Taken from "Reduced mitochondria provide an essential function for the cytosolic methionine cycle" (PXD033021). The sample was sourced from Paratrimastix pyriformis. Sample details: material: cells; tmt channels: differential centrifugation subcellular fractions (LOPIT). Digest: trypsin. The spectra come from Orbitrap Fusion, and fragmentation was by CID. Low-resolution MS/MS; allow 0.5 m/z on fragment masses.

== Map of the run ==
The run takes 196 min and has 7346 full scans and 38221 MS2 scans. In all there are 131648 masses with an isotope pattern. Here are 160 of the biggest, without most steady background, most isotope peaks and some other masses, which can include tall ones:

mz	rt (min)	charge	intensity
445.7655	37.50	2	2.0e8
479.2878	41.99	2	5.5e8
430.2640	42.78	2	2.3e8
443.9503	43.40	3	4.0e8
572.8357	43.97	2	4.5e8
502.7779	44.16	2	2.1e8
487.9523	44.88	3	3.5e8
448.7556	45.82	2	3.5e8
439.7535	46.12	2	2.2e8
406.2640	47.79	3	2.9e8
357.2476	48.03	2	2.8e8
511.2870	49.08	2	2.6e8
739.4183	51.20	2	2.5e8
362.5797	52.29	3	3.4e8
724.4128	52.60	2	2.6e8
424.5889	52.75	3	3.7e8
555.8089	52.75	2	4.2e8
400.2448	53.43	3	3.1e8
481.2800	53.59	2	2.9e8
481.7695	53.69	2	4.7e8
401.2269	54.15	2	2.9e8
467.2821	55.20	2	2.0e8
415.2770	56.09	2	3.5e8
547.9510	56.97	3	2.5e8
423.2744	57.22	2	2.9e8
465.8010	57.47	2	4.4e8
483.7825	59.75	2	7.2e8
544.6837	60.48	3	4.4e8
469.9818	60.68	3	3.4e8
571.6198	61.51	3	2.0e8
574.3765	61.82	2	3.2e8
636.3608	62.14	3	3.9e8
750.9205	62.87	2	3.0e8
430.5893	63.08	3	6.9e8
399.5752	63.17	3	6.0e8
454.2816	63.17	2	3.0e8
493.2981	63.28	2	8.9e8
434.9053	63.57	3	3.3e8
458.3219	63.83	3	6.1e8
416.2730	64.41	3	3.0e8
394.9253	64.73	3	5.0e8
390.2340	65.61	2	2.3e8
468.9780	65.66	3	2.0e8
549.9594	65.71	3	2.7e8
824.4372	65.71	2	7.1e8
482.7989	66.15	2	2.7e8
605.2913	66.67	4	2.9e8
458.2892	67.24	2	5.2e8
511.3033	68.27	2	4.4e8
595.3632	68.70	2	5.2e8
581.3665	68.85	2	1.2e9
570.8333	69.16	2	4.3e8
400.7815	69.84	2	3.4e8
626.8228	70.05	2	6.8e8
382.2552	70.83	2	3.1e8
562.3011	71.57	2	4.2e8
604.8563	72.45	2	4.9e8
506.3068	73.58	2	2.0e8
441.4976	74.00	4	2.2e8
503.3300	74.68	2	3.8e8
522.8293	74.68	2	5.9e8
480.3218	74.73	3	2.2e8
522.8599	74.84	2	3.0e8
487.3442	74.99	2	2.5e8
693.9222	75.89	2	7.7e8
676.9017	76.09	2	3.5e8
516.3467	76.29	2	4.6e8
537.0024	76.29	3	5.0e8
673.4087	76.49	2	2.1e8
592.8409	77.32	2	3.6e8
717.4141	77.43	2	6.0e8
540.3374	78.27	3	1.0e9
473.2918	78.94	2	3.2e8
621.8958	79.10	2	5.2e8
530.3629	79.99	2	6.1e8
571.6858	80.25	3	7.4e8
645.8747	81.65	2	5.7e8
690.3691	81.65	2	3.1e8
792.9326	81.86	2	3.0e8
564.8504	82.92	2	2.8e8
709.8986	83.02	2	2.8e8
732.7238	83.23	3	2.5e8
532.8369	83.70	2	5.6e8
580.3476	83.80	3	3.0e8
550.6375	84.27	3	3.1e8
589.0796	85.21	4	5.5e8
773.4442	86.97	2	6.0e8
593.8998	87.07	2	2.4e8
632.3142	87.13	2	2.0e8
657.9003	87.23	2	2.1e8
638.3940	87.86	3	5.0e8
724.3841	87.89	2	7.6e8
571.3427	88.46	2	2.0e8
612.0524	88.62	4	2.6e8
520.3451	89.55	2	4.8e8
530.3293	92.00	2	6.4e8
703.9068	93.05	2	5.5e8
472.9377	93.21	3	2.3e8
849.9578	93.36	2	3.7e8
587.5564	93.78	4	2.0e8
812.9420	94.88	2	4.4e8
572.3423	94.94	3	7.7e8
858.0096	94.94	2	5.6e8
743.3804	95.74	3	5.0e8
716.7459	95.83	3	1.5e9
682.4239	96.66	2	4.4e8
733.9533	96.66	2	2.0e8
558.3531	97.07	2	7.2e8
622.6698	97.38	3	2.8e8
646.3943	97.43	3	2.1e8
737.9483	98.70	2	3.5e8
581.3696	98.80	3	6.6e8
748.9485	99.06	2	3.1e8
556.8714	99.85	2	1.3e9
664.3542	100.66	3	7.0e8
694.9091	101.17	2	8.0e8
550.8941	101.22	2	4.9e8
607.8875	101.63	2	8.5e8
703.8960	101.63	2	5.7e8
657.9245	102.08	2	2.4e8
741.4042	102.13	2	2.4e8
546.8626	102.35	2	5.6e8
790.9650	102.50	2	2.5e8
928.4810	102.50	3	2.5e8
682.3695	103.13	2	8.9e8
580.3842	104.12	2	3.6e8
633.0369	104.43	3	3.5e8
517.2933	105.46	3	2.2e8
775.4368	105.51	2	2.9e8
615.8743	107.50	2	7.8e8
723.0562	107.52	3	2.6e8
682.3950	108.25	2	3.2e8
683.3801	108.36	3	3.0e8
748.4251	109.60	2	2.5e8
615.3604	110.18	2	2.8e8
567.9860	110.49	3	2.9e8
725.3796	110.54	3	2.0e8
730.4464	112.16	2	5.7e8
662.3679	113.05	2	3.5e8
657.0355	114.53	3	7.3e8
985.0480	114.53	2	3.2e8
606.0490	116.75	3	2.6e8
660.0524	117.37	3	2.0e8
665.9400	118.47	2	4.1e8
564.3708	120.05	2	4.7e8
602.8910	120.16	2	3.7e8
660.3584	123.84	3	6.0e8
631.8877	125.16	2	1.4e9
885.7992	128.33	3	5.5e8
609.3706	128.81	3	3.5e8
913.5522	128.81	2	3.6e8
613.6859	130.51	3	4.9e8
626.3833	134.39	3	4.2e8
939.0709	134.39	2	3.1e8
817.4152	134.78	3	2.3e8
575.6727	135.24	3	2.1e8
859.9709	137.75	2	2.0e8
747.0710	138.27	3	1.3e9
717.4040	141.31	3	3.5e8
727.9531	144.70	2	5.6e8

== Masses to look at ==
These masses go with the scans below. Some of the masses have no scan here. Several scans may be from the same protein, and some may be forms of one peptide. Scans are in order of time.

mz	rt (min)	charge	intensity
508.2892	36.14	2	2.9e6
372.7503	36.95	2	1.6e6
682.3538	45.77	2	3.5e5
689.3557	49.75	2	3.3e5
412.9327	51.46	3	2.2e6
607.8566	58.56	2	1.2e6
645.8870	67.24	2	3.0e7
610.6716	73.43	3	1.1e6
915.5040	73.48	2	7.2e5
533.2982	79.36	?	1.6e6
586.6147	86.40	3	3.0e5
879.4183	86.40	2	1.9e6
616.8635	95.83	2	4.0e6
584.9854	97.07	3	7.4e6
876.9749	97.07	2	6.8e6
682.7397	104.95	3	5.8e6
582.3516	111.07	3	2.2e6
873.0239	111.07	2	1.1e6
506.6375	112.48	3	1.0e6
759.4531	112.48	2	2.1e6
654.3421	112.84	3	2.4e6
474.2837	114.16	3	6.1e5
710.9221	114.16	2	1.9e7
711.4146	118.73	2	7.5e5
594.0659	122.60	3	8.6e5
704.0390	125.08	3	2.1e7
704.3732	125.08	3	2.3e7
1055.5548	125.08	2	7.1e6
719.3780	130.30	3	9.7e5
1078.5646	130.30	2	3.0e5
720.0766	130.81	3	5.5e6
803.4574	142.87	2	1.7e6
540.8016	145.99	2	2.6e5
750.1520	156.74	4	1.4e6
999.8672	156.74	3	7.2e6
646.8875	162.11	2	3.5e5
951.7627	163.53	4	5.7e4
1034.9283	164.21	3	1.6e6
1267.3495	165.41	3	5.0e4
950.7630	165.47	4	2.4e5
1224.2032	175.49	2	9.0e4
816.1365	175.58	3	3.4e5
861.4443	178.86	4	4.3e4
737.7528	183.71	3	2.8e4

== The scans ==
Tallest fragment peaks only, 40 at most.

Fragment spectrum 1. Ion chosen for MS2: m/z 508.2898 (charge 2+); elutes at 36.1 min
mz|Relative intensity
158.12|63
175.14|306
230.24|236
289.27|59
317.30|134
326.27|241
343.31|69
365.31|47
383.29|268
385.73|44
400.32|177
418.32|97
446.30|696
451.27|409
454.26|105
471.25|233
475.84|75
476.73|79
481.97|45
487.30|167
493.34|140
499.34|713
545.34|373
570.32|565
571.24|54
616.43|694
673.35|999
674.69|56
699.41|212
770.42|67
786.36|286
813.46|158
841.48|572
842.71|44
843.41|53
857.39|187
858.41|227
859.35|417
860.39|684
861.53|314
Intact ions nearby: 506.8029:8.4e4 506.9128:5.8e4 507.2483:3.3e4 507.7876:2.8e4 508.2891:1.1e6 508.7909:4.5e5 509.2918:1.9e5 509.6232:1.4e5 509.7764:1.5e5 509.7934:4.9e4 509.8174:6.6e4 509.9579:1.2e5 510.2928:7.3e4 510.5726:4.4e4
Candidate sequences:
1) [+229.1629]-SEVAGPAR | 99%
Protein: Microtubule-associated protein (PAPYR_3485, A0ABQ8USV7)
Peak annotations: b5 = 673.35, precursor-H2O^2+ = 499.34, b2 = 446.30, b4 = 616.43, b7 = 841.48, y6 = 570.32, b3 = 545.34, y1 = 175.14, y4-NH3 = 383.29, y3-NH3 = 326.27, y5 = 471.25, y7 = 699.41, y4 = 400.32, a7 = 813.46, b1 = 317.30, y5-NH3 = 454.26, a2 = 418.32, y3 = 343.31, b6 = 770.42, y1-NH3 = 158.12, a1 = 289.27, y6 isotope = 571.24

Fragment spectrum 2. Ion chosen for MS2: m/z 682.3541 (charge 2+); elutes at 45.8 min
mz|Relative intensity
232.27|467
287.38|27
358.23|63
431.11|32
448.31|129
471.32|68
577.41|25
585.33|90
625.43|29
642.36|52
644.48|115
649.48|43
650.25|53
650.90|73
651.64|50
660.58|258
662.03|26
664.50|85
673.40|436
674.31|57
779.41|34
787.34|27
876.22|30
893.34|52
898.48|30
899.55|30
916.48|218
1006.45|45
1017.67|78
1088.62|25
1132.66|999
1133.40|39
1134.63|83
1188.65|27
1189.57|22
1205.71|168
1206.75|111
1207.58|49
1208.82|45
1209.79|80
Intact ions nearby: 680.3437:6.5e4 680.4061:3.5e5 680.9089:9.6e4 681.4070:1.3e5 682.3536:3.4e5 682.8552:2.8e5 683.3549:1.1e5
Candidate sequences:
1) [+229.1629]-GALNTTETDGR | 99%
Protein: THH1/TOM1/TOM3 domain-containing protein (PAPYR_6114, A0ABQ8UFW1)
Peak annotations: b9 = 1132.66, y2 = 232.27, precursor-H2O^2+ = 673.40, b7 = 916.48, y4 = 448.31, b4 = 585.33, b8 = 1017.67, b3 = 471.32, b2 = 358.23, y8 = 893.34, y9 = 1006.45, y7 = 779.41, y4-NH3 = 431.11, b7-H2O = 898.48, b6 = 787.34, y5 = 577.41, b10 = 1189.57

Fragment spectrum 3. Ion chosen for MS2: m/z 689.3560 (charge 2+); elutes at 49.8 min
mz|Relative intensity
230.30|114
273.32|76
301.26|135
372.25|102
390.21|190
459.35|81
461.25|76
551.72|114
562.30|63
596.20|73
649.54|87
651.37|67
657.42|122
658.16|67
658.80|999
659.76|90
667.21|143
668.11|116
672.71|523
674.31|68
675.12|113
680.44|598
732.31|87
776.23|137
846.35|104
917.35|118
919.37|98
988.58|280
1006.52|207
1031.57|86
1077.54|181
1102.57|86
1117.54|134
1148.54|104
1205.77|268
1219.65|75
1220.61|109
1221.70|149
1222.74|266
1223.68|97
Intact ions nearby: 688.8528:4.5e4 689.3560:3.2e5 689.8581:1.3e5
Candidate sequences:
1) [+229.1629]-AASSWNANATR | 99%
Protein: Zinc finger protein (PAPYR_435, A0ABQ8UVP6)
Peak annotations: precursor-H2O^2+ = 680.44, y9 = 1006.52, y10 = 1077.54, b1 = 301.26, b7 = 917.35, b6 = 846.35, b2 = 372.25, y8 = 919.37, b5 = 732.31, b9 = 1102.57, b8 = 1031.57, b3 = 459.35, a1 = 273.32, y4 = 461.25

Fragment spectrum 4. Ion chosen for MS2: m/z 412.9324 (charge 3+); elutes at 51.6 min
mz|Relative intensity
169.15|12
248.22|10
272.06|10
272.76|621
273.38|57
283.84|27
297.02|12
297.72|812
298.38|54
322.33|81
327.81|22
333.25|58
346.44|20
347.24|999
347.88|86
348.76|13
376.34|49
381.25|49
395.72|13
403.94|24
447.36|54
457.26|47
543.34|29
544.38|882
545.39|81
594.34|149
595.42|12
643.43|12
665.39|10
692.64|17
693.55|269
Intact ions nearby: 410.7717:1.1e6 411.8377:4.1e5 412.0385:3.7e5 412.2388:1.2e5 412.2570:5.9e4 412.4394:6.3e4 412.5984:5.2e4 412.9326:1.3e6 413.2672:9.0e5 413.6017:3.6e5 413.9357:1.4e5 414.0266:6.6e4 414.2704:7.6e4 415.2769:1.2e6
Candidate sequences:
1) [+229.1629]-GAVHVPAK[+229.1629] | 99%
Protein: Microtubule-associated protein (PAPYR_3485, A0ABQ8USV7)
Peak annotations: b5^2+ = 347.24, y3 = 544.38, b4^2+ = 297.72, y3^2+ = 272.76, b5 = 693.55, b4 = 594.34, y3 isotope = 545.39, y4^2+ = 322.33, y2 = 447.36, y1 = 376.34, b3 = 457.26, b4 isotope = 595.42, y4 = 643.43

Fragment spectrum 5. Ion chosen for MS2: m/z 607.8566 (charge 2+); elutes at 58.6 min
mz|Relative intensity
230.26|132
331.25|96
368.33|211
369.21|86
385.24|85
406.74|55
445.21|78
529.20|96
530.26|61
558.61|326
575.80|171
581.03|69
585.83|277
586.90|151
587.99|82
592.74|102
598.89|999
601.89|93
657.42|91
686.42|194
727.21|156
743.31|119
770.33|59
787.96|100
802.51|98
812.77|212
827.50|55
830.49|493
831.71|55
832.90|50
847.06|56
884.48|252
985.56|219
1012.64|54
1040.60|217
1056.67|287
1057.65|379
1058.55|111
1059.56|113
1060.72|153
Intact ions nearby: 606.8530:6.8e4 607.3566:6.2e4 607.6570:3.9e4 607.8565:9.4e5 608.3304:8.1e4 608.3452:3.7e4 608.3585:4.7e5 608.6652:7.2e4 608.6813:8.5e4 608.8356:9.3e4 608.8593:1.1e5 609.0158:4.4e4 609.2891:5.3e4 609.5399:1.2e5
Candidate sequences:
1) [+229.1629]-TGGIQGSPIR | 99%
Protein: Uncharacterized protein (PAPYR_4775, A0ABQ8UNG0)
Peak annotations: precursor-H2O^2+ = 598.89, b7 = 830.49, b4 = 558.61, y9 = 884.48, b9 = 1040.60, y3-NH3 = 368.33, b5 = 686.42, b6 = 743.31, a7 = 802.51, y5 = 529.20, b1 = 331.25, y6 = 657.42, y3 = 385.24, b3 = 445.21, y7 = 770.33, y8 = 827.50, a9 = 1012.64

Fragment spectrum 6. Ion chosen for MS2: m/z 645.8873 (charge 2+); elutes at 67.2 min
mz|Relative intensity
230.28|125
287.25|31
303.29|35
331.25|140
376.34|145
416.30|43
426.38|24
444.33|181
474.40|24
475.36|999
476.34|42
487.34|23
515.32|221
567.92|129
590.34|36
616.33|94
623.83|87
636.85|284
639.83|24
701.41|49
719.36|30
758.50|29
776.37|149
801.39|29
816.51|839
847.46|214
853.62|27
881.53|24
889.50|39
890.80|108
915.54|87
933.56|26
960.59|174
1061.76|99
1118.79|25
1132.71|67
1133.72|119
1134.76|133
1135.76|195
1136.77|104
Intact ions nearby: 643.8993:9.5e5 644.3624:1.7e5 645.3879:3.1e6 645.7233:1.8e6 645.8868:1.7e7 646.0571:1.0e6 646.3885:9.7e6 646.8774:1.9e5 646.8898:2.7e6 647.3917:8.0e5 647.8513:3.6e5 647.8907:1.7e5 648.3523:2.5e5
Candidate sequences:
1) [+229.1629]-TLAEGDVK[+229.1629] | 98%
Protein: Microtubule-associated protein (PAPYR_3485, A0ABQ8USV7)
Peak annotations: y2 = 475.36, b6 = 816.51, precursor-H2O^2+ = 636.85, b3 = 515.32, y6 = 847.46, b2 = 444.33, y7 = 960.59, y5 = 776.37, y1 = 376.34, b1 = 331.25, b7 = 915.54, b5 = 701.41, a2 = 416.30, y2 isotope = 476.34, y3 = 590.34, a1 = 303.29, y5-H2O = 758.50, b2-H2O = 426.38, a3 = 487.34

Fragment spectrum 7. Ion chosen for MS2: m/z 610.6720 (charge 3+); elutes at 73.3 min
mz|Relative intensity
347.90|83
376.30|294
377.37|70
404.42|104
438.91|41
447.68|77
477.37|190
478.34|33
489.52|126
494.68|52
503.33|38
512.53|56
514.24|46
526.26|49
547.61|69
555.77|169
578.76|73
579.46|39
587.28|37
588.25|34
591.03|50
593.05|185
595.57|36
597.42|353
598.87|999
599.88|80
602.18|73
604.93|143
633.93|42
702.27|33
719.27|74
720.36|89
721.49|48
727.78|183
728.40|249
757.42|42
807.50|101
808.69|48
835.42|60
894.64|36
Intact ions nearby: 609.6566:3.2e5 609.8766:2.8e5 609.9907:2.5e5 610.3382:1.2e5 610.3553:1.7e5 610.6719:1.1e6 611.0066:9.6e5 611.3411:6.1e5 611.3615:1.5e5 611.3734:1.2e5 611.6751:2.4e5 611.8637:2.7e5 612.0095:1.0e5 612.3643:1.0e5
Candidate sequences:
1) [+229.1629]-GAPAAPLSTDDQTK[+229.1629] | 99%
Protein: 26S proteasome regulatory subunit 7 (PAPYR_10543, A0ABQ8U9I3)
Peak annotations: b5 = 597.42, y1 = 376.30, y2 = 477.37, b13^2+ = 727.78, b10^2+ = 555.77, b9-H2O^2+ = 489.52, b7^2+ = 404.42, b7 = 807.50, y4 = 720.36, b6^2+ = 347.90, y1 isotope = 377.37, y5 = 835.42, b4 = 526.26, b7 isotope = 808.69, y4 isotope = 721.49, b8 = 894.64, y2 isotope = 478.34

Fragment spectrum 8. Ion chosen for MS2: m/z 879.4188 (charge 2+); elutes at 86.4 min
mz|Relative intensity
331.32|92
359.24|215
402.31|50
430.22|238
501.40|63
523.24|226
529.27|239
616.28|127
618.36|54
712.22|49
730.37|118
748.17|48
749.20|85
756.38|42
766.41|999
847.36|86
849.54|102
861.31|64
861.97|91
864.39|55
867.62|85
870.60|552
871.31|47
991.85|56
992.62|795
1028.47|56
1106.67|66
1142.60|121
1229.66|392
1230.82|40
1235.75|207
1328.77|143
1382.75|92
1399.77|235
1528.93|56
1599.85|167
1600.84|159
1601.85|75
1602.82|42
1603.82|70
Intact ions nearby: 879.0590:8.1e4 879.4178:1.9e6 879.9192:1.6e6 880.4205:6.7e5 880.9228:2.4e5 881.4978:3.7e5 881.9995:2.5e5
Candidate sequences:
1) [+229.1629]-EAVSNFDNEFGSGR | 99%
Protein: PAS domain S-box protein (PAPYR_7768, A0ABQ8UG43)
Peak annotations: y7 = 766.41, b7 = 992.62, precursor-H2O^2+ = 870.60, y11 = 1229.66, b3 = 529.27, b2 = 430.22, y13 = 1399.77, y5 = 523.24, b1 = 359.24, b9 = 1235.75, y12 = 1328.77, b4 = 616.28, y10 = 1142.60, b5 = 730.37, a6 = 849.54, a1 = 331.32, b10 = 1382.75, b8 = 1106.67, a3 = 501.40, y9 = 1028.47, y8-NH3 = 864.39, a2 = 402.31, precursor-NH3^2+ = 871.31, y11 isotope = 1230.82

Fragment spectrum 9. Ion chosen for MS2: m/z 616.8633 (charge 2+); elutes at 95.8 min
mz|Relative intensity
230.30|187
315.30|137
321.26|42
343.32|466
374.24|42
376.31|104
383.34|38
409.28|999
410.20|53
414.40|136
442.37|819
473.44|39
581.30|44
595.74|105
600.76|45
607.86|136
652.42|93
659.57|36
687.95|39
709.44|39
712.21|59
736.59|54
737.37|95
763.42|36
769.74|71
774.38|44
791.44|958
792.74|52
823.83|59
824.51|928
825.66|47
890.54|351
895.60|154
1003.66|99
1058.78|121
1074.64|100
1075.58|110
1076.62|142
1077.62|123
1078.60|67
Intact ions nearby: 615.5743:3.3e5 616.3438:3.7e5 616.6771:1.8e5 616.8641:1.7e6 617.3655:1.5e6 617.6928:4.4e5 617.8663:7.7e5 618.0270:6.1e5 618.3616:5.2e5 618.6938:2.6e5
Candidate sequences:
1) [+229.1629]-LVPIGDAYR | 99%
Protein: Zinc finger protein (PAPYR_435, A0ABQ8UVP6)
Peak annotations: y3 = 409.28, y7 = 791.44, b6 = 824.51, b2 = 442.37, b1 = 343.32, y8 = 890.54, b7 = 895.60, a1 = 315.30, a2 = 414.40, precursor-H2O^2+ = 607.86, b8 = 1058.78, b4 = 652.42, y3 isotope = 410.20, b6 isotope = 825.66, y7-NH3 = 774.38, y5 = 581.30, y2-NH3 = 321.26, b5 = 709.44

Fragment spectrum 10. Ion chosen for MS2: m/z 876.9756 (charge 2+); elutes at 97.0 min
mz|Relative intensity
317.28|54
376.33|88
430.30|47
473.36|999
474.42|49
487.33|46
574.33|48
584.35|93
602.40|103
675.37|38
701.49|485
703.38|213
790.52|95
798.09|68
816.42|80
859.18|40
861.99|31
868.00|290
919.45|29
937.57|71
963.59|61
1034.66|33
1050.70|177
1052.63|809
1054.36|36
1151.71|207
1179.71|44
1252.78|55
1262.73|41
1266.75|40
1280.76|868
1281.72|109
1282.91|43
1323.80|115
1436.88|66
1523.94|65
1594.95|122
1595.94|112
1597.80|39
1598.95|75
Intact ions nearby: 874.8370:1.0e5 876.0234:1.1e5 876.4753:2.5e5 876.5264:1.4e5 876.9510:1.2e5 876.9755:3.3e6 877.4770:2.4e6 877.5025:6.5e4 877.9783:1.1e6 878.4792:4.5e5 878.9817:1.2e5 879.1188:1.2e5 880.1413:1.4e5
Candidate sequences:
1) [+229.1629]-SLGSESFDVEPK[+229.1629] | 99%
Protein: Nuclear pore complex protein Nup53 (PAPYR_3966, A0ABQ8UN55)
Peak annotations: y2 = 473.36, b10 = 1280.76, b8 = 1052.63, y4 = 701.49, precursor-H2O^2+ = 868.00, b5 = 703.38, b9 = 1151.71, y7 = 1050.70, y10 = 1323.80, b10 isotope = 1281.72, y3 = 602.40, b6 = 790.52, y3-H2O = 584.35, y1 = 376.33, y5 = 816.42, b7 = 937.57, y11 = 1436.88, y6 = 963.59, a10 = 1252.78, b1 = 317.28, y2 isotope = 474.42, b4 = 574.33, b2 = 430.30, b3 = 487.33, y8 = 1179.71, b10-H2O = 1262.73, y9 = 1266.75, a5 = 675.37, b8-H2O = 1034.66, b7-H2O = 919.45

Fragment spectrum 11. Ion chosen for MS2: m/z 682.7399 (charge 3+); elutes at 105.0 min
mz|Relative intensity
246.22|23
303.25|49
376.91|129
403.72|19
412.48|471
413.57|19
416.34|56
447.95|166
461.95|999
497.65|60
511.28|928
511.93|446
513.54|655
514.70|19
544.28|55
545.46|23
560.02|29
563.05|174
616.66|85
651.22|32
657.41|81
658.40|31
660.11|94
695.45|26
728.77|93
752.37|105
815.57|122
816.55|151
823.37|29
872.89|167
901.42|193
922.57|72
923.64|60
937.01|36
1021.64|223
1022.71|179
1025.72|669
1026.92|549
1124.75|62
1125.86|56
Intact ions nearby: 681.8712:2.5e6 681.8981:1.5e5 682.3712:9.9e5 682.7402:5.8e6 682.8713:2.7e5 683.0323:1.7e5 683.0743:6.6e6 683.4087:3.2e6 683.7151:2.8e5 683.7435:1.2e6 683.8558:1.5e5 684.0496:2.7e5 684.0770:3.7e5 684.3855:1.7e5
Candidate sequences:
1) [+229.1629]-HSLGQAVVPISALQIGAR | 99%
Protein: Microtubule-associated protein (PAPYR_3485, A0ABQ8USV7)
Peak annotations: b7^2+ = 461.95, b8^2+ = 511.28, y10 = 1025.72, y10^2+ = 513.54, y10 isotope = 1026.92, b6^2+ = 412.48, b8 = 1021.64, b16^2+ = 901.42, b8 isotope = 1022.71, y11^2+ = 563.05, b15^2+ = 872.89, b5^2+ = 376.91, y8 = 815.57, b5 or b13^2+ = 752.37, b11^2+ = 660.11, b10^2+ = 616.66, y6 = 657.41, b7 = 922.57, y11 = 1124.75, y4 = 416.34, y5 = 544.28, y3 = 303.25, y6 isotope = 658.40, b9^2+ = 560.02, b6 = 823.37, b12^2+ = 695.45, y2 = 246.22, y5 isotope = 545.46

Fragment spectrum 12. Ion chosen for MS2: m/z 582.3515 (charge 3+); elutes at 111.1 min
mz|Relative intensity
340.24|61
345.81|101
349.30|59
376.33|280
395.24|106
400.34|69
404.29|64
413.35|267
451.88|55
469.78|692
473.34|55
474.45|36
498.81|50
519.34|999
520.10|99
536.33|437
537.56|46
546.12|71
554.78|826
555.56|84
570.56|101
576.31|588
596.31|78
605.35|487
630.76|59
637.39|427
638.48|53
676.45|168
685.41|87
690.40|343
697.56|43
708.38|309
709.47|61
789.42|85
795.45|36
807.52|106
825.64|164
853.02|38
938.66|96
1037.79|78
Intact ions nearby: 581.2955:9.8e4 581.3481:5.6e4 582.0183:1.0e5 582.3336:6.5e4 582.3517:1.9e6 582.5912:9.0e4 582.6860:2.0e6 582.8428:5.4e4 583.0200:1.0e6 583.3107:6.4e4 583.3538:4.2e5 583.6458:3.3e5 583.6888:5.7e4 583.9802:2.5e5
Candidate sequences:
1) [+229.1629]-AVPSLQLVATC[+57.0215]K[+229.1629] | 99%
Protein: Microtubule-associated protein (PAPYR_3485, A0ABQ8USV7)
Peak annotations: b8^2+ = 519.34, b9^2+ = 554.78, b7^2+ = 469.78, precursor-H2O^3+ = 576.31, b10^2+ = 605.35, y2 = 536.33, y3 = 637.39, y4-H2O = 690.40, y4 = 708.38, y1 = 376.33, b6^2+ = 413.35, b11-H2O^2+ = 676.45, b6 = 825.64, y5 = 807.52, b7 = 938.66, b11^2+ = 685.41, y5-H2O = 789.42, b8 = 1037.79, b9-H2O^2+ = 546.12, b2 = 400.34, y4 isotope = 709.47, y6-H2O^2+ = 451.88, y3 isotope = 638.48, b5 = 697.56

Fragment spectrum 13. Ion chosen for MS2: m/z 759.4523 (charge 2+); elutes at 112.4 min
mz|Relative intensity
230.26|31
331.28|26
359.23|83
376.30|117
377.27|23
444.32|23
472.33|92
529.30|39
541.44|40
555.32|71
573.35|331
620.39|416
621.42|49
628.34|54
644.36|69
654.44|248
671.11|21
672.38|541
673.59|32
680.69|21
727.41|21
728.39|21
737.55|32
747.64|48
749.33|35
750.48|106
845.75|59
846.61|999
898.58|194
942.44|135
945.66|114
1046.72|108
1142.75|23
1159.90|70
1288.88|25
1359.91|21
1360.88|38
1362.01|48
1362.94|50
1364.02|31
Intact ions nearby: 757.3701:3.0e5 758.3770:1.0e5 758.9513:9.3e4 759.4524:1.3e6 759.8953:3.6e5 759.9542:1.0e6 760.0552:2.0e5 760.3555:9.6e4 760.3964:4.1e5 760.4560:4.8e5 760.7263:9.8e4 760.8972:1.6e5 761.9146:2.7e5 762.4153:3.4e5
Candidate sequences:
1) [+229.1629]-ELTVPEPFK[+229.1629] | 99%
Protein: Zinc finger protein (PAPYR_435, A0ABQ8UVP6)
Peak annotations: y5 = 846.61, b4 = 672.38, y3 = 620.39, b3 = 573.35, b4-H2O = 654.44, b6 = 898.58, y1 = 376.30, y6 = 945.66, y7 = 1046.72, precursor-H2O^2+ = 750.48, b2 = 472.33, b1 = 359.23, b3-H2O = 555.32, a4 = 644.36, y3 isotope = 621.42, y4 = 749.33, a1 = 331.28, a2 = 444.32, y1 isotope = 377.27

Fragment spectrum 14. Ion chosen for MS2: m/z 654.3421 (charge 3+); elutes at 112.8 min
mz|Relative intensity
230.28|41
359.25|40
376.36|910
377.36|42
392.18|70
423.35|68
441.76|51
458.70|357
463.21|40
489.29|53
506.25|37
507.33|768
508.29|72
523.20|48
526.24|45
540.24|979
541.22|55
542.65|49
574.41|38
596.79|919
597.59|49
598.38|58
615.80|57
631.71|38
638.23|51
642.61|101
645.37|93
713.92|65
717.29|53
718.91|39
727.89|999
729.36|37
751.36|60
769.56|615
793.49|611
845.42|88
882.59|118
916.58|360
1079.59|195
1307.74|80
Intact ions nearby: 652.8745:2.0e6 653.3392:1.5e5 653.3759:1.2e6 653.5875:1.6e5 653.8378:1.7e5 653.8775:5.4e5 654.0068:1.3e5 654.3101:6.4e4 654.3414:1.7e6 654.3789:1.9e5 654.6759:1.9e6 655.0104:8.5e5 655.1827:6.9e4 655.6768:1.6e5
Candidate sequences:
1) [+229.1629]-EQTEQAYIDFMK[+229.1629] | 99%
Protein: Uncharacterized protein (PAPYR_7772, A0ABQ8UHE5)
Peak annotations: b10^2+ = 727.89, b7^2+ = 540.24, b8^2+ = 596.79, y1 = 376.36, y2 = 507.33, y4 = 769.56, b11^2+ = 793.49, b6 = 916.58, b6^2+ = 458.70, b7 = 1079.59, y5 = 882.59, b9-H2O^2+ = 645.37, b5 = 845.42, b9 = 1307.74, y2 isotope = 508.29, y2-H2O = 489.29, b4 = 717.29, y5^2+ = 441.76, y1 isotope = 377.36, b1 = 359.25, b10-H2O^2+ = 718.91

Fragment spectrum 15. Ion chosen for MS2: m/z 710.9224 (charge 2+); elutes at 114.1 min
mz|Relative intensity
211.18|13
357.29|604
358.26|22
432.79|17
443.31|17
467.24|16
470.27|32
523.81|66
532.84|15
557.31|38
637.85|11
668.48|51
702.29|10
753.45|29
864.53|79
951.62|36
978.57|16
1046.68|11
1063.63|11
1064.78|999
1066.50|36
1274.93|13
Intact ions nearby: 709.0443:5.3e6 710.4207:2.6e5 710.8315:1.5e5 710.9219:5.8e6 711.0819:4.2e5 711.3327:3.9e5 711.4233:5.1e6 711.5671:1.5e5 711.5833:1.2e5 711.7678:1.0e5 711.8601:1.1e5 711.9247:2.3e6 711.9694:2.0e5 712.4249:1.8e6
Candidate sequences:
1) [+229.1629]-AAAPQPVSIPIQ | 99%
Protein: SHSP domain-containing protein (PAPYR_8866, A0ABQ8U9Q4)
Peak annotations: b9 = 1064.78, y3 = 357.29, b5 = 668.48, y5 = 557.31, b8 = 951.62, y4 = 470.27, y7 = 753.45, y3 isotope = 358.26, b3 = 443.31, b9-H2O = 1046.68

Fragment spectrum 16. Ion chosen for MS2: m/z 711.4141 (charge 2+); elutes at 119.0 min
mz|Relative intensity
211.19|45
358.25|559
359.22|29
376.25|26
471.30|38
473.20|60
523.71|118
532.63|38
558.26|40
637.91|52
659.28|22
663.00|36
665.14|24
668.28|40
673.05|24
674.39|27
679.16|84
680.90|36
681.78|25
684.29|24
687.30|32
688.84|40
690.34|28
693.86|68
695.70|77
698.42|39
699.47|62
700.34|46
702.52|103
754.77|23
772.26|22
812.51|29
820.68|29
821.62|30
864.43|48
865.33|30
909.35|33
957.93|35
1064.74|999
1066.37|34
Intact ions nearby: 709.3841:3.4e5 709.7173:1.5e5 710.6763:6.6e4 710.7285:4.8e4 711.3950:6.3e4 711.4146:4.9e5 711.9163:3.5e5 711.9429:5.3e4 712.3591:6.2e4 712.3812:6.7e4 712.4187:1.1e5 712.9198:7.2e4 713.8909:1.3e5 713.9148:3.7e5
Candidate sequences:
1) [+229.1629]-AAAPQPVSIPIQ[+0.9840] | 55%
Protein: SHSP domain-containing protein (PAPYR_8866, A0ABQ8U9Q4), if the peptide is right
Peak annotations: b9 = 1064.74, y3 = 358.25, precursor-H2O^2+ = 702.52, y5 = 558.26, b5 = 668.28, y4 = 471.30, y3 isotope = 359.22

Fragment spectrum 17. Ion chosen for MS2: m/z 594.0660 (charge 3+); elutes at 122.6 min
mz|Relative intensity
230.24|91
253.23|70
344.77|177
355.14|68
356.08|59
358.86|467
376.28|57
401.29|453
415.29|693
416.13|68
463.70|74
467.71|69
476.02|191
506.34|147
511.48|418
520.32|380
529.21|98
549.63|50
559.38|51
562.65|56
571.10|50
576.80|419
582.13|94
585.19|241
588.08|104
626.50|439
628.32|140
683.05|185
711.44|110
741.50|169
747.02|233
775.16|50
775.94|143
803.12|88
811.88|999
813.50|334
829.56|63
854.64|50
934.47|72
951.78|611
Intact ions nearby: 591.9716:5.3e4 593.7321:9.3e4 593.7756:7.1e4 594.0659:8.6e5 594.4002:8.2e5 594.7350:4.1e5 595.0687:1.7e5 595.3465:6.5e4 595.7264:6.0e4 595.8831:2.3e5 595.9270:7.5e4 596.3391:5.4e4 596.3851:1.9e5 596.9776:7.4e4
Candidate sequences:
1) [+229.1629]-EK[+229.1629]IPLLVIQLR | 99%
Protein: Uncharacterized protein (PAPYR_7772, A0ABQ8UHE5)
Peak annotations: b3^2+ = 415.29, y8 = 951.78, b2^2+ = 358.86, b7^2+ = 626.50, b6^2+ = 576.80, b5^2+ = 520.32, b9^2+ = 747.02, y8^2+ = 476.02, b8^2+ = 683.05, y6 = 741.50, y5 = 628.32, y10^2+ = 711.44, precursor-H2O^3+ = 588.08, y4 = 529.21, b4^2+ = 463.70, y8-NH3 = 934.47, b3 = 829.56, y7 = 854.64

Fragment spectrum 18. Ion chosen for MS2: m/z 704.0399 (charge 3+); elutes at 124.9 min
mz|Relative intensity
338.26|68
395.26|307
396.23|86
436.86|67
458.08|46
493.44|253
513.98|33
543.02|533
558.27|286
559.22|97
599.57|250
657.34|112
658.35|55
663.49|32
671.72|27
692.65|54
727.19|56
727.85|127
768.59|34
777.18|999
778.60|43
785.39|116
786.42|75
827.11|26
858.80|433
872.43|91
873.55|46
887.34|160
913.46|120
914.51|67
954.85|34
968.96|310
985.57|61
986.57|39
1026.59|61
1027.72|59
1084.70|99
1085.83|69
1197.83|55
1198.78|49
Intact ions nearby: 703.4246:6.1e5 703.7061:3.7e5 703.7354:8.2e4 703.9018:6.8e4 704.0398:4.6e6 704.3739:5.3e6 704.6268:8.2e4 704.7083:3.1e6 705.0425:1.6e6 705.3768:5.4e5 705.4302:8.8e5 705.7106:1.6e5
Candidate sequences:
1) [+229.1629]-DAPTEELVLQQVYGYR | 99%
Protein: Microtubule-associated protein (PAPYR_3485, A0ABQ8USV7)
Peak annotations: b12^2+ = 777.18, b8^2+ = 543.02, b13^2+ = 858.80, b15^2+ = 968.96, y3 = 395.26, y4 = 558.27, b7^2+ = 493.44, b9^2+ = 599.57, b14^2+ = 887.34, b11^2+ = 727.85, y7 = 913.46, y6 = 785.39, y5 = 657.34, b8 = 1084.70, y4 isotope = 559.22, b6 = 872.43, y3 isotope = 396.23, y6 isotope = 786.42, b8 isotope = 1085.83, y2 = 338.26, y7 isotope = 914.51, b7 = 985.57, y8 = 1026.59, y5 isotope = 658.35, b9 = 1197.83, b9 isotope = 1198.78, b6 isotope = 873.55, b7 isotope = 986.57, y8^2+ = 513.98, b10^2+ = 663.49

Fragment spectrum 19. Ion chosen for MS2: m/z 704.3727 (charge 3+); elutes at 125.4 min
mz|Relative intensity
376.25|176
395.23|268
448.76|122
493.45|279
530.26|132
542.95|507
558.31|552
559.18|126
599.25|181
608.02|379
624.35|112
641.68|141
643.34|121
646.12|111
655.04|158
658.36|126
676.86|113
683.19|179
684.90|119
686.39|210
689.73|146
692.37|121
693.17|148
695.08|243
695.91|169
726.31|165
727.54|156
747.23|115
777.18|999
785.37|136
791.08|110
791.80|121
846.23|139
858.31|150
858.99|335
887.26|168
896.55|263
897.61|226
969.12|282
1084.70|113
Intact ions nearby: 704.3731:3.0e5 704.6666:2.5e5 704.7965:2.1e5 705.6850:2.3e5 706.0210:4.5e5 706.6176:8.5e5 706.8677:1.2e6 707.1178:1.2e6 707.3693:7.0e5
Candidate sequences:
1) [+229.1629]-DAPTEELVLQQVYGYR selected as M+1 | 90%
Protein: Microtubule-associated protein (PAPYR_3485, A0ABQ8USV7)
Peak annotations: b12^2+ = 777.18, y4 = 558.31, b8^2+ = 542.95, y3 = 395.23, b9^2+ = 599.25, b14^2+ = 887.26, b13^2+ = 858.31, y6 = 785.37, y4 isotope = 559.18, b8 = 1084.70

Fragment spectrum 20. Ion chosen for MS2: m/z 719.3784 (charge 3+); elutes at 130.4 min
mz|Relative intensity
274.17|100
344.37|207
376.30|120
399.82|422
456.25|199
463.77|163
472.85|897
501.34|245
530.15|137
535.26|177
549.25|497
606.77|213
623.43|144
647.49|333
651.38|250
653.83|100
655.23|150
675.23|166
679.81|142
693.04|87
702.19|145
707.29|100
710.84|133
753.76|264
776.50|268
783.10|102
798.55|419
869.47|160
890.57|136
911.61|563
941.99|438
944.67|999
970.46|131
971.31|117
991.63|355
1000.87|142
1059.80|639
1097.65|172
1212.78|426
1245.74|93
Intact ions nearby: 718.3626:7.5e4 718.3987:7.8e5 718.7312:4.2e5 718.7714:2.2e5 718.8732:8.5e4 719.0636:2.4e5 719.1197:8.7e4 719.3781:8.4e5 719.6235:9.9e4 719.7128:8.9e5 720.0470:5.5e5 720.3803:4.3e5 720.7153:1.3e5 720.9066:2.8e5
Candidate sequences:
1) [+229.1629]-NPPIM[+15.9949]LWDPATC[+57.0215]QLVR | 99%
Protein: Microtubule-associated protein (PAPYR_3485, A0ABQ8USV7)
Peak annotations: y8 = 944.67, y8^2+ = 472.85, y9 = 1059.80, b6 = 911.61, b14^2+ = 941.99, b8 = 1212.78, b5^2+ = 399.82, b5 = 798.55, b15^2+ = 991.63, y6 = 776.50, y12^2+ = 753.76, b4 = 651.38, b8^2+ = 606.77, b1 = 344.37, b7 = 1097.65, y5 = 675.23, y10^2+ or a4 = 623.43, y11^2+ = 679.81, y2 = 274.17, y10 = 1245.74

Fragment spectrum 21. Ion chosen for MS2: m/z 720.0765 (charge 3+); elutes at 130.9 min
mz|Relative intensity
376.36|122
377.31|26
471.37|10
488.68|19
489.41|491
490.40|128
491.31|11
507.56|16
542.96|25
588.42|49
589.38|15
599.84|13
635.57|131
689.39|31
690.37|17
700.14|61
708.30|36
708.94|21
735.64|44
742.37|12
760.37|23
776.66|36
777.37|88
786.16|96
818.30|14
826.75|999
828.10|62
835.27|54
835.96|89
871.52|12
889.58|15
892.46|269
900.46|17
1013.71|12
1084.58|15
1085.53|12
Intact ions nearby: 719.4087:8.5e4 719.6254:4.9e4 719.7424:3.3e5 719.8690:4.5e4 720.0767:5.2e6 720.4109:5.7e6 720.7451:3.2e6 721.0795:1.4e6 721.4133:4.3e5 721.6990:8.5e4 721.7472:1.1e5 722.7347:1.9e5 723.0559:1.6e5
Candidate sequences:
1) [+229.1629]-DQLNAELANAEATVLK[+229.1629] | 99%
Protein: Uncharacterized protein (PAPYR_7772, A0ABQ8UHE5)
Peak annotations: b14-H2O^2+ = 826.75, y2 = 489.41, b15^2+ = 892.46, b10^2+ = 635.57, y2 isotope = 490.40, y1 = 376.36, b13^2+ = 786.16, b13-H2O^2+ or b13-NH3^2+ = 777.37, y3 = 588.42, b12^2+ = 735.64, y4 = 689.39, y1 isotope = 377.31, b8^2+ = 542.96, y5 = 760.37, y4 isotope = 690.37, y3 isotope = 589.38, b8 = 1084.58, b8 isotope = 1085.53

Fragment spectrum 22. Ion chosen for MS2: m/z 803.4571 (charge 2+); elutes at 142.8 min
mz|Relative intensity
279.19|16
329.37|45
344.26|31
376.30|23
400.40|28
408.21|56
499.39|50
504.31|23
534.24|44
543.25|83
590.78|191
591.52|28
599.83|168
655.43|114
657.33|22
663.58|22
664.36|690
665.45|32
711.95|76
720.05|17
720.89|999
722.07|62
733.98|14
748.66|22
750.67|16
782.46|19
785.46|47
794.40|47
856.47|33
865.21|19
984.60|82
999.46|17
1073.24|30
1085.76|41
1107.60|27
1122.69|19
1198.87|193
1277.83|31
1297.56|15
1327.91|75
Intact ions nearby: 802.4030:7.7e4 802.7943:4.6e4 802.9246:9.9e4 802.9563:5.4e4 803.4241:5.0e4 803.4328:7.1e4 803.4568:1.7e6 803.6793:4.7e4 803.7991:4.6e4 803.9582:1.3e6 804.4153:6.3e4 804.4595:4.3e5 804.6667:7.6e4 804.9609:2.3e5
Candidate sequences:
1) [+229.1629]-VAVGTQAQTIEIF | 99%
Protein: Microtubule-associated protein (PAPYR_3485, A0ABQ8USV7)
Peak annotations: b10 = 1198.87, b8 = 984.60, b11 = 1327.91, y3 = 408.21, b3 = 499.39, b6 = 785.46, b1 = 329.37, b9 = 1085.76, b7 = 856.47, y12 = 1277.83, b2 = 400.40, y10 = 1107.60, b5 = 657.33, y2 = 279.19

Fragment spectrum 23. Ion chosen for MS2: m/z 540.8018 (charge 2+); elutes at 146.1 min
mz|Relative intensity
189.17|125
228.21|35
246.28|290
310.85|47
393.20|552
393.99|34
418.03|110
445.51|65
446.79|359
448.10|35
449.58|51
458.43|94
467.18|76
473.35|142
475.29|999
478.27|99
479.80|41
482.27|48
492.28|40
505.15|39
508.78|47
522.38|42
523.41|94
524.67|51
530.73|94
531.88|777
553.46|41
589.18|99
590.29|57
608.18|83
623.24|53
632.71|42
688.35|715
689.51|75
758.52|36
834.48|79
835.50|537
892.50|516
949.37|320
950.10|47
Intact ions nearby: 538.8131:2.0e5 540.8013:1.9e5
Candidate sequences:
1) [+229.1629]-EVMVFGGL | 99%
Protein: Uncharacterized protein (PAPYR_7772, A0ABQ8UHE5)
Peak annotations: precursor-H2O^2+ = 531.88, b4 = 688.35, y4 = 393.20, b5 = 835.50, b6 = 892.50, b7 = 949.37, y3 = 246.28, y2 = 189.17, b3 = 589.18, b2 = 458.43, b4 isotope = 689.51, y6 = 623.24, y5 = 492.28, y3-H2O = 228.21

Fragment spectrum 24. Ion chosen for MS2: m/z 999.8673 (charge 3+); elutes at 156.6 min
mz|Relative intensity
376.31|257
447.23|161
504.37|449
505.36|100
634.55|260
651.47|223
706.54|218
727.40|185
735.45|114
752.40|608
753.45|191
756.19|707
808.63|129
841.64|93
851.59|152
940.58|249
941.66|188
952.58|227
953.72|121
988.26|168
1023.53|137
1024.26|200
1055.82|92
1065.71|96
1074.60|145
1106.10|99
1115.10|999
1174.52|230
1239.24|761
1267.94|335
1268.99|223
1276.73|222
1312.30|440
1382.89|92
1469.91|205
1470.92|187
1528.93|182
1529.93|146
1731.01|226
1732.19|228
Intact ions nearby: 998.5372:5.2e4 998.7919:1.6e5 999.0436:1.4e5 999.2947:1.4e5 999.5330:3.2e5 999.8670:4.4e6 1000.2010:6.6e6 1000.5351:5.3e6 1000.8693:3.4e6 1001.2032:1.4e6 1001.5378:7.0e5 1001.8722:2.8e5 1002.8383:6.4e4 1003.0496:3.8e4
Candidate sequences:
1) [+229.1629]-AVDLVNVDTDGTVSDPFATVTFGAK[+229.1629] | 99%
Protein: Microtubule-associated protein (PAPYR_3485, A0ABQ8USV7)
Peak annotations: b13-H2O^2+ = 756.19, y5 = 752.40, y3 = 504.37, y10 = 1267.94, y10^2+ or y4-NH3 = 634.55, y1 = 376.31, b7 = 940.58, b21^2+ = 1174.52, b15 isotope = 1732.19, y7 = 952.58, b15 = 1731.01, y4 = 651.47, y10 isotope = 1268.99, b12-H2O^2+ = 706.54, y12 = 1469.91, y5 isotope = 753.45, b7 isotope = 941.66, y12 isotope = 1470.92, b5 = 727.40, b13 = 1528.93, b17^2+ = 988.26, y2 = 447.23, y6 = 851.59, b13 isotope = 1529.93, y8 or b18^2+ = 1023.53, b14^2+ = 808.63, y7 isotope = 953.72, y12^2+ or y5-NH3 = 735.45, y3 isotope = 505.36, b6 = 841.64, y11 = 1382.89, b8 = 1055.82

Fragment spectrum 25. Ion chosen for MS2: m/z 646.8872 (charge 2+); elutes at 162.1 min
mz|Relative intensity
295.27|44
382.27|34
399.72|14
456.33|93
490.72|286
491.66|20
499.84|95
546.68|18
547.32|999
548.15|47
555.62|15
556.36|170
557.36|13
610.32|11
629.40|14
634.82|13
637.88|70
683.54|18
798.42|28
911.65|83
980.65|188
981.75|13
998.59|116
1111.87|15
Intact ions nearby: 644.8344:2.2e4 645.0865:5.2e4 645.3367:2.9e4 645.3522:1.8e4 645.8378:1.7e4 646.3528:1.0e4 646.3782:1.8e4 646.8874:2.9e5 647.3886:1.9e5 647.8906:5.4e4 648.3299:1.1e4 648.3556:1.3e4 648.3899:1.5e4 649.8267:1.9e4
Candidate sequences:
1) [+229.1629]-IVLQDLSLY | 99%
Protein: Uncharacterized protein (PAPYR_7772, A0ABQ8UHE5)
Peak annotations: b7-H2O = 980.65, b7 = 998.59, b6 = 911.65, precursor-H2O^2+ = 637.88, y2 = 295.27, y3 = 382.27, b5 = 798.42, b4 = 683.54

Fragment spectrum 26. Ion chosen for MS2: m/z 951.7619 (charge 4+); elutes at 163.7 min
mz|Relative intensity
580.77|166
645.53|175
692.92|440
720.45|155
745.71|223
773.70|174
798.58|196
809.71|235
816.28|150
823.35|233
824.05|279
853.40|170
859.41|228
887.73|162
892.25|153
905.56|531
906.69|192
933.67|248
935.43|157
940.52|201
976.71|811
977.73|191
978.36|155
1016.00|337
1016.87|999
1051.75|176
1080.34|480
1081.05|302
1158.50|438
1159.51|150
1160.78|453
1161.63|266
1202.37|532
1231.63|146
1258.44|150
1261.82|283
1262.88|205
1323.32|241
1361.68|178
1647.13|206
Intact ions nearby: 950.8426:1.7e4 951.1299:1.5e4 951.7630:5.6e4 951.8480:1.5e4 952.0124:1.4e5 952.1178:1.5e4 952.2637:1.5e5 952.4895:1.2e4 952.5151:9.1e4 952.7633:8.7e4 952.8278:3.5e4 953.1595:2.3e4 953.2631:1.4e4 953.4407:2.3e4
Candidate sequences:
1) [+229.1629]-GLFGTTVAPDTLSGVQPM[+15.9949]AGGQLVTPSASGALLVW[+3.9949]R | 30%
Protein: Microtubule-associated protein (PAPYR_3485, A0ABQ8USV7), if the peptide is right
Peak annotations: y9 or b8 = 976.71, y8 or b7 = 905.56, y21^2+ = 1080.34, y11 = 1160.78, y23^2+ = 1158.50, y20^2+ = 1016.00, y12 = 1261.82, y11 isotope = 1161.63, b13^2+ = 745.71, y12 isotope = 1262.88, b11^2+ = 645.53, y25^2+ = 1258.44

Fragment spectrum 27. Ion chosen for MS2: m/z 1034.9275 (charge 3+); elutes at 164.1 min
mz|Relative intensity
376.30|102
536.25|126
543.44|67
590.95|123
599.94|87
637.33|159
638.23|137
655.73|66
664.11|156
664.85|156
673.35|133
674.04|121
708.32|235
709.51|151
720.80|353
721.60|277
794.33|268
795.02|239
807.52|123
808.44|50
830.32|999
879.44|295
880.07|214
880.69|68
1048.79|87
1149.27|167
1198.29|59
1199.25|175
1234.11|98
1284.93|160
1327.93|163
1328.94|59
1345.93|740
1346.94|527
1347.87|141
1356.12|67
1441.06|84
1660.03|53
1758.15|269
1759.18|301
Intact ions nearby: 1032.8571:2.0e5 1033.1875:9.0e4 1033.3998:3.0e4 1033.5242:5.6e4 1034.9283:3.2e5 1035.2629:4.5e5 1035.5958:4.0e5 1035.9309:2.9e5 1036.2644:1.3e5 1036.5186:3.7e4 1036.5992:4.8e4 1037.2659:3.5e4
Against scan 12, the neutral mass is about 1357.73 Da heavier. The peaks in common include scan 12's y1, y2, y3, y4 and y5. Moved by the same mass, divided by the ion's charge: scan 12's b2 to 1758.15 (b15 here), b8^2+ to 1198.29 (b21^2+ here), b9^2+ to 1234.11 (b22^2+ here).
Candidate sequences:
1) [+229.1629]-VAVGTQAQTIEIFAVPSLQLVATC[+57.0215]K[+229.1629] | 90%
Protein: Microtubule-associated protein (PAPYR_3485, A0ABQ8USV7)
Peak annotations: b14^2+ = 830.32, y10 = 1345.93, y10 isotope = 1346.94, b12^2+ = 720.80, b15 isotope = 1759.18, b15^2+ or y14-H2O^2+ = 879.44, b15 = 1758.15, b13^2+ = 794.33, y4 = 708.32, b11 = 1327.93, y3 = 637.33, y10^2+ = 673.35, y2 = 536.25, y5 = 807.52, y1 = 376.30, b22^2+ = 1234.11, y7 = 1048.79, b10^2+ = 599.94, b12 = 1441.06, b9^2+ = 543.44, b24-NH3^2+ = 1356.12, b11 isotope = 1328.94, b21^2+ = 1198.29, y5 isotope = 808.44

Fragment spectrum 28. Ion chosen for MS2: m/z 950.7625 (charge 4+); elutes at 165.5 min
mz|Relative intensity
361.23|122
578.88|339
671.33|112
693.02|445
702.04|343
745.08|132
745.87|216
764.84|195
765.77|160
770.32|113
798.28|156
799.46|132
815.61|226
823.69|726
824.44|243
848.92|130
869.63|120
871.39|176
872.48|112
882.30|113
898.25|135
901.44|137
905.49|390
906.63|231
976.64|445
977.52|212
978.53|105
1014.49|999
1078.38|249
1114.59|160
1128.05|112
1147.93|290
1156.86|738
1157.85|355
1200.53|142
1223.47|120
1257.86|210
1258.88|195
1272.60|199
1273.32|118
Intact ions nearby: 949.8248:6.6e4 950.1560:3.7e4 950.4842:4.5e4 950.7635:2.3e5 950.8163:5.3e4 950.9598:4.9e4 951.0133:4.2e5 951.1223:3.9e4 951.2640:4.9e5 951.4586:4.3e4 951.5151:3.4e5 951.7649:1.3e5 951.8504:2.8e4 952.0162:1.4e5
Candidate sequences:
1) [+229.1629]-GLFGTTVAPDTLSGVQPM[+15.9949]AGGQLVTPSASGALLVWR | 90%
Protein: Microtubule-associated protein (PAPYR_3485, A0ABQ8USV7)
Peak annotations: y20^2+ = 1014.49, y11 = 1156.86, b15^2+ = 823.69, b8 = 976.64, b7 = 905.49, y11 isotope = 1157.85, b12^2+ = 702.04, y11^2+ = 578.88, y21^2+ = 1078.38, b7 isotope = 906.63, b8 isotope = 977.52, y12 = 1257.86, b24^2+ = 1272.60, y12 isotope = 1258.88, y8 = 901.44, y2 = 361.23, y22^2+ = 1128.05

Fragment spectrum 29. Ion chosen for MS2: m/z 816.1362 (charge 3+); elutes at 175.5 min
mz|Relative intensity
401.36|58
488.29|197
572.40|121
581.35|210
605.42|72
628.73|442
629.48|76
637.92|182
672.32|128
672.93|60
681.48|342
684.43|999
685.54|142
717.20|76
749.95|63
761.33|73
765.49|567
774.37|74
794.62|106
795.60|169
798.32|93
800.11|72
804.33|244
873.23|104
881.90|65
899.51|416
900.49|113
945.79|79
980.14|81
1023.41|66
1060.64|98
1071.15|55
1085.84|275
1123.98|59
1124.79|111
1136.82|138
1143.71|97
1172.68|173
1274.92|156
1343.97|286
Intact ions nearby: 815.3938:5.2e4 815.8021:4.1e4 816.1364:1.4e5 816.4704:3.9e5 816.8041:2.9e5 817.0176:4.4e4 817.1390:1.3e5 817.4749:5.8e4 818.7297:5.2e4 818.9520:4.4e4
Candidate sequences:
1) [+229.1629]-IYVLNLDTLSWSQPVSLLR | 99%
Protein: Uncharacterized protein (PAPYR_7772, A0ABQ8UHE5)
Peak annotations: y6 = 684.43, b11-H2O^2+ = 765.49, b9-H2O^2+ = 628.73, y8 = 899.51, b10^2+ = 681.48, b8^2+ = 581.35, y4 = 488.29, b9^2+ = 637.92, y10 = 1172.68, b9 = 1274.92, y6 isotope = 685.54, b18^2+ = 1136.82, b10-H2O^2+ = 672.32, y8 isotope = 900.49, b13-H2O^2+ = 873.23, b7 = 1060.64, b8-H2O = 1143.71, b15^2+ = 980.14, b6 = 945.79, b11^2+ = 774.37, b3 = 605.42, b13^2+ = 881.90, y3 = 401.36, b17-H2O^2+ = 1071.15

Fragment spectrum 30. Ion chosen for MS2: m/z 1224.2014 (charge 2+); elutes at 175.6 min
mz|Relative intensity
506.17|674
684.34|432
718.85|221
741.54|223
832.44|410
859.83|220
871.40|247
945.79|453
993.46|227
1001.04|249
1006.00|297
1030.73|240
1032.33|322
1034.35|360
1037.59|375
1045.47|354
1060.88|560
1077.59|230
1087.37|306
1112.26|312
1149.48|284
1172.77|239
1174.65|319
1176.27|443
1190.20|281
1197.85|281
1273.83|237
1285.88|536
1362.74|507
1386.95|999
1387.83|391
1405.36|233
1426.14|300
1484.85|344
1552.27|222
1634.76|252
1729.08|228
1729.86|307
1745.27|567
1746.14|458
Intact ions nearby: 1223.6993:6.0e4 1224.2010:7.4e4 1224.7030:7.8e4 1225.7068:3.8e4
Candidate sequences:
1) [+229.1629]-IYVLNLDTLSWSQPVSLLR selected as M+1 | 99%
Protein: Uncharacterized protein (PAPYR_7772, A0ABQ8UHE5)
Peak annotations: y12 = 1386.95, b7 = 1060.88, y11 = 1285.88, b6 = 945.79, y6 = 684.34, b5 = 832.44, y12 isotope = 1387.83, b12 = 1634.76, y10 = 1172.77, y15 = 1729.08, b4 = 718.85

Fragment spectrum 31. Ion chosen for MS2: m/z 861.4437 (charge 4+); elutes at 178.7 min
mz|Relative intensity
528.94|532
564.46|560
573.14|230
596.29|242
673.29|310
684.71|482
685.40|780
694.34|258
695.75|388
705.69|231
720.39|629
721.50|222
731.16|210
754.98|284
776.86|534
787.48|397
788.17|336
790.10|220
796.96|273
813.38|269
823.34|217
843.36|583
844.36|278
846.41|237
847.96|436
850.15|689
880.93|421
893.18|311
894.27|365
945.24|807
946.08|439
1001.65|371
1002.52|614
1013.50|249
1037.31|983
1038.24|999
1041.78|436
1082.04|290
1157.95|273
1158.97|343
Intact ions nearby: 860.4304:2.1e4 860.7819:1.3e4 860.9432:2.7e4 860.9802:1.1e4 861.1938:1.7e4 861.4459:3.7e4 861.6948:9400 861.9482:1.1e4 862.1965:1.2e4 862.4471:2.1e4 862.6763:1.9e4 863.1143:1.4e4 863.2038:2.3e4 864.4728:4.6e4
Candidate sequences: no confident match

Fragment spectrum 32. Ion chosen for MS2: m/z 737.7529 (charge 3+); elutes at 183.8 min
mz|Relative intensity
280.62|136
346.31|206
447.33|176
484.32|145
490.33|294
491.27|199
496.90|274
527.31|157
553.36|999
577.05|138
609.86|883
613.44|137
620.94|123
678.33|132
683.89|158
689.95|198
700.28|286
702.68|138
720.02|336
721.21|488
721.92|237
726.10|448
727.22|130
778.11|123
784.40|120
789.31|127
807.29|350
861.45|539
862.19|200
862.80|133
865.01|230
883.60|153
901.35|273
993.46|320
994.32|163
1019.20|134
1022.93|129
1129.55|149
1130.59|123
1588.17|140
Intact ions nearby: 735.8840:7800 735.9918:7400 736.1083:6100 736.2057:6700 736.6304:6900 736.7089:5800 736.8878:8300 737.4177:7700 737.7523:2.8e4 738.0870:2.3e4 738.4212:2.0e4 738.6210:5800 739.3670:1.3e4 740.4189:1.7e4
Candidate sequences:
1) [+229.1629]-AILPVLGVLLWDDSPAM[+15.9949]R | 99%
Protein: Transcription factor IIIC-gamma subunit (PAPYR_5719, A0ABQ8ULD2)
Peak annotations: b9^2+ = 553.36, b10^2+ = 609.86, b14^2+ = 861.45, y7 = 807.29, y8 = 993.46, y4 = 490.33, b7^2+ = 447.33, y8 isotope = 994.32, b3 = 527.31, y5 = 577.05, b17^2+ = 1019.20, y7-H2O = 789.31

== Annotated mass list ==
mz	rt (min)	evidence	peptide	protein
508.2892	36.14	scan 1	[+229.1629]-SEVAGPAR	Microtubule-associated protein (A0ABQ8USV7)
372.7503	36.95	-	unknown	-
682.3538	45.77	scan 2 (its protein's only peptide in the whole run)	[+229.1629]-GALNTTETDGR	THH1/TOM1/TOM3 domain-containing protein (A0ABQ8UFW1) (rests on one peptide)
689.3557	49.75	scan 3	[+229.1629]-AASSWNANATR	Zinc finger protein (A0ABQ8UVP6)
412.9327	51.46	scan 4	[+229.1629]-GAVHVPAK[+229.1629]	Microtubule-associated protein (A0ABQ8USV7)
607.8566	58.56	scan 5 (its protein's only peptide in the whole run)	[+229.1629]-TGGIQGSPIR	Uncharacterized protein (A0ABQ8UNG0) (rests on one peptide)
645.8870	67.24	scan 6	[+229.1629]-TLAEGDVK[+229.1629]	Microtubule-associated protein (A0ABQ8USV7)
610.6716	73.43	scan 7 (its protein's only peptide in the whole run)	[+229.1629]-GAPAAPLSTDDQTK[+229.1629]	26S proteasome regulatory subunit 7 (A0ABQ8U9I3) (rests on one peptide)
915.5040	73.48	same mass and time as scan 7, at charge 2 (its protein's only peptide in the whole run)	[+229.1629]-GAPAAPLSTDDQTK[+229.1629]	26S proteasome regulatory subunit 7 (A0ABQ8U9I3) (rests on one peptide)
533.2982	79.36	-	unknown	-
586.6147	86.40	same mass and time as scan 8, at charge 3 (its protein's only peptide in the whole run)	[+229.1629]-EAVSNFDNEFGSGR	PAS domain S-box protein (A0ABQ8UG43) (rests on one peptide)
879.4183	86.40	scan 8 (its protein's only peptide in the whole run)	[+229.1629]-EAVSNFDNEFGSGR	PAS domain S-box protein (A0ABQ8UG43) (rests on one peptide)
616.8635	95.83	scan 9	[+229.1629]-LVPIGDAYR	Zinc finger protein (A0ABQ8UVP6)
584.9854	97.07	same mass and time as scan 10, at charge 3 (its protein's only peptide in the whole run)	[+229.1629]-SLGSESFDVEPK[+229.1629]	Nuclear pore complex protein Nup53 (A0ABQ8UN55) (rests on one peptide)
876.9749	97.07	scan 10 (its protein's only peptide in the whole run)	[+229.1629]-SLGSESFDVEPK[+229.1629]	Nuclear pore complex protein Nup53 (A0ABQ8UN55) (rests on one peptide)
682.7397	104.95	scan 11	[+229.1629]-HSLGQAVVPISALQIGAR	Microtubule-associated protein (A0ABQ8USV7)
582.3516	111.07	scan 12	[+229.1629]-AVPSLQLVATC[+57.0215]K[+229.1629]	Microtubule-associated protein (A0ABQ8USV7)
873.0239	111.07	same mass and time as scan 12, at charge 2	[+229.1629]-AVPSLQLVATC[+57.0215]K[+229.1629]	Microtubule-associated protein (A0ABQ8USV7)
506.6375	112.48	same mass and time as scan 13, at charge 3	[+229.1629]-ELTVPEPFK[+229.1629]	Zinc finger protein (A0ABQ8UVP6)
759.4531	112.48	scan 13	[+229.1629]-ELTVPEPFK[+229.1629]	Zinc finger protein (A0ABQ8UVP6)
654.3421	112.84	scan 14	[+229.1629]-EQTEQAYIDFMK[+229.1629]	Uncharacterized protein (A0ABQ8UHE5)
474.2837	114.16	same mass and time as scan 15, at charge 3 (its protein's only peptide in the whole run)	[+229.1629]-AAAPQPVSIPIQ	SHSP domain-containing protein (A0ABQ8U9Q4) (rests on one peptide)
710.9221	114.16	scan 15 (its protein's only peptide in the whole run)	[+229.1629]-AAAPQPVSIPIQ	SHSP domain-containing protein (A0ABQ8U9Q4) (rests on one peptide)
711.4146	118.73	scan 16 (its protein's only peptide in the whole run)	[+229.1629]-AAAPQPVSIPIQ[+0.9840] (uncertain)	SHSP domain-containing protein (A0ABQ8U9Q4), if the peptide is right (rests on one peptide)
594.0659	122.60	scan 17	[+229.1629]-EK[+229.1629]IPLLVIQLR	Uncharacterized protein (A0ABQ8UHE5)
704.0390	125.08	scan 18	[+229.1629]-DAPTEELVLQQVYGYR	Microtubule-associated protein (A0ABQ8USV7)
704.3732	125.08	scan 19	[+229.1629]-DAPTEELVLQQVYGYR selected as M+1	Microtubule-associated protein (A0ABQ8USV7)
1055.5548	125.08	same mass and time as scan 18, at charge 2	[+229.1629]-DAPTEELVLQQVYGYR	Microtubule-associated protein (A0ABQ8USV7)
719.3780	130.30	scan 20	[+229.1629]-NPPIM[+15.9949]LWDPATC[+57.0215]QLVR	Microtubule-associated protein (A0ABQ8USV7)
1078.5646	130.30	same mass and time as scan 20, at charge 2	[+229.1629]-NPPIM[+15.9949]LWDPATC[+57.0215]QLVR	Microtubule-associated protein (A0ABQ8USV7)
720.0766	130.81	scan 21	[+229.1629]-DQLNAELANAEATVLK[+229.1629]	Uncharacterized protein (A0ABQ8UHE5)
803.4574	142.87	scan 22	[+229.1629]-VAVGTQAQTIEIF	Microtubule-associated protein (A0ABQ8USV7)
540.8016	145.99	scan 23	[+229.1629]-EVMVFGGL	Uncharacterized protein (A0ABQ8UHE5)
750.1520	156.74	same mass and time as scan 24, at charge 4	[+229.1629]-AVDLVNVDTDGTVSDPFATVTFGAK[+229.1629]	Microtubule-associated protein (A0ABQ8USV7)
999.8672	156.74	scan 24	[+229.1629]-AVDLVNVDTDGTVSDPFATVTFGAK[+229.1629]	Microtubule-associated protein (A0ABQ8USV7)
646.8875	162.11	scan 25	[+229.1629]-IVLQDLSLY	Uncharacterized protein (A0ABQ8UHE5)
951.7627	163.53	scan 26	[+229.1629]-GLFGTTVAPDTLSGVQPM[+15.9949]AGGQLVTPSASGALLVW[+3.9949]R (only a guess)	Microtubule-associated protein (A0ABQ8USV7), if the peptide is right
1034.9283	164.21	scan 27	[+229.1629]-VAVGTQAQTIEIFAVPSLQLVATC[+57.0215]K[+229.1629]	Microtubule-associated protein (A0ABQ8USV7)
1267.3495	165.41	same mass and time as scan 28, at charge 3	[+229.1629]-GLFGTTVAPDTLSGVQPM[+15.9949]AGGQLVTPSASGALLVWR	Microtubule-associated protein (A0ABQ8USV7)
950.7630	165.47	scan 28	[+229.1629]-GLFGTTVAPDTLSGVQPM[+15.9949]AGGQLVTPSASGALLVWR	Microtubule-associated protein (A0ABQ8USV7)
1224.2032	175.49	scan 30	[+229.1629]-IYVLNLDTLSWSQPVSLLR selected as M+1	Uncharacterized protein (A0ABQ8UHE5)
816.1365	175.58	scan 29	[+229.1629]-IYVLNLDTLSWSQPVSLLR	Uncharacterized protein (A0ABQ8UHE5)
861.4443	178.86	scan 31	unknown	-
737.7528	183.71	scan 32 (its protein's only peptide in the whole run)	[+229.1629]-AILPVLGVLLWDDSPAM[+15.9949]R	Transcription factor IIIC-gamma subunit (A0ABQ8ULD2) (rests on one peptide)

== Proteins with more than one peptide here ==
- Scans 1, 4, 6, 11, 12, 18, 19, 20, 22, 24, 27 and 28: 11 peptides of Microtubule-associated protein (PAPYR_3485, A0ABQ8USV7). These scans cover residues 9-33, 74-91, 160-167, 176-191, 255-278, 360-395, 607-614 and 668-692 of its 841 residues. Scan 26 may belong here too.
- Scans 3, 9 and 13: 3 peptides of Zinc finger protein (PAPYR_435, A0ABQ8UVP6). These scans cover residues 314-322, 897-905 and 971-981 of its 1076 residues.
- Scans 14, 17, 21, 23, 25, 29 and 30: 6 peptides of Uncharacterized protein (PAPYR_7772, A0ABQ8UHE5). These scans cover residues 434-441, 561-569, 778-796, 1171-1186, 1347-1358 and 1393-1403 of its 1526 residues.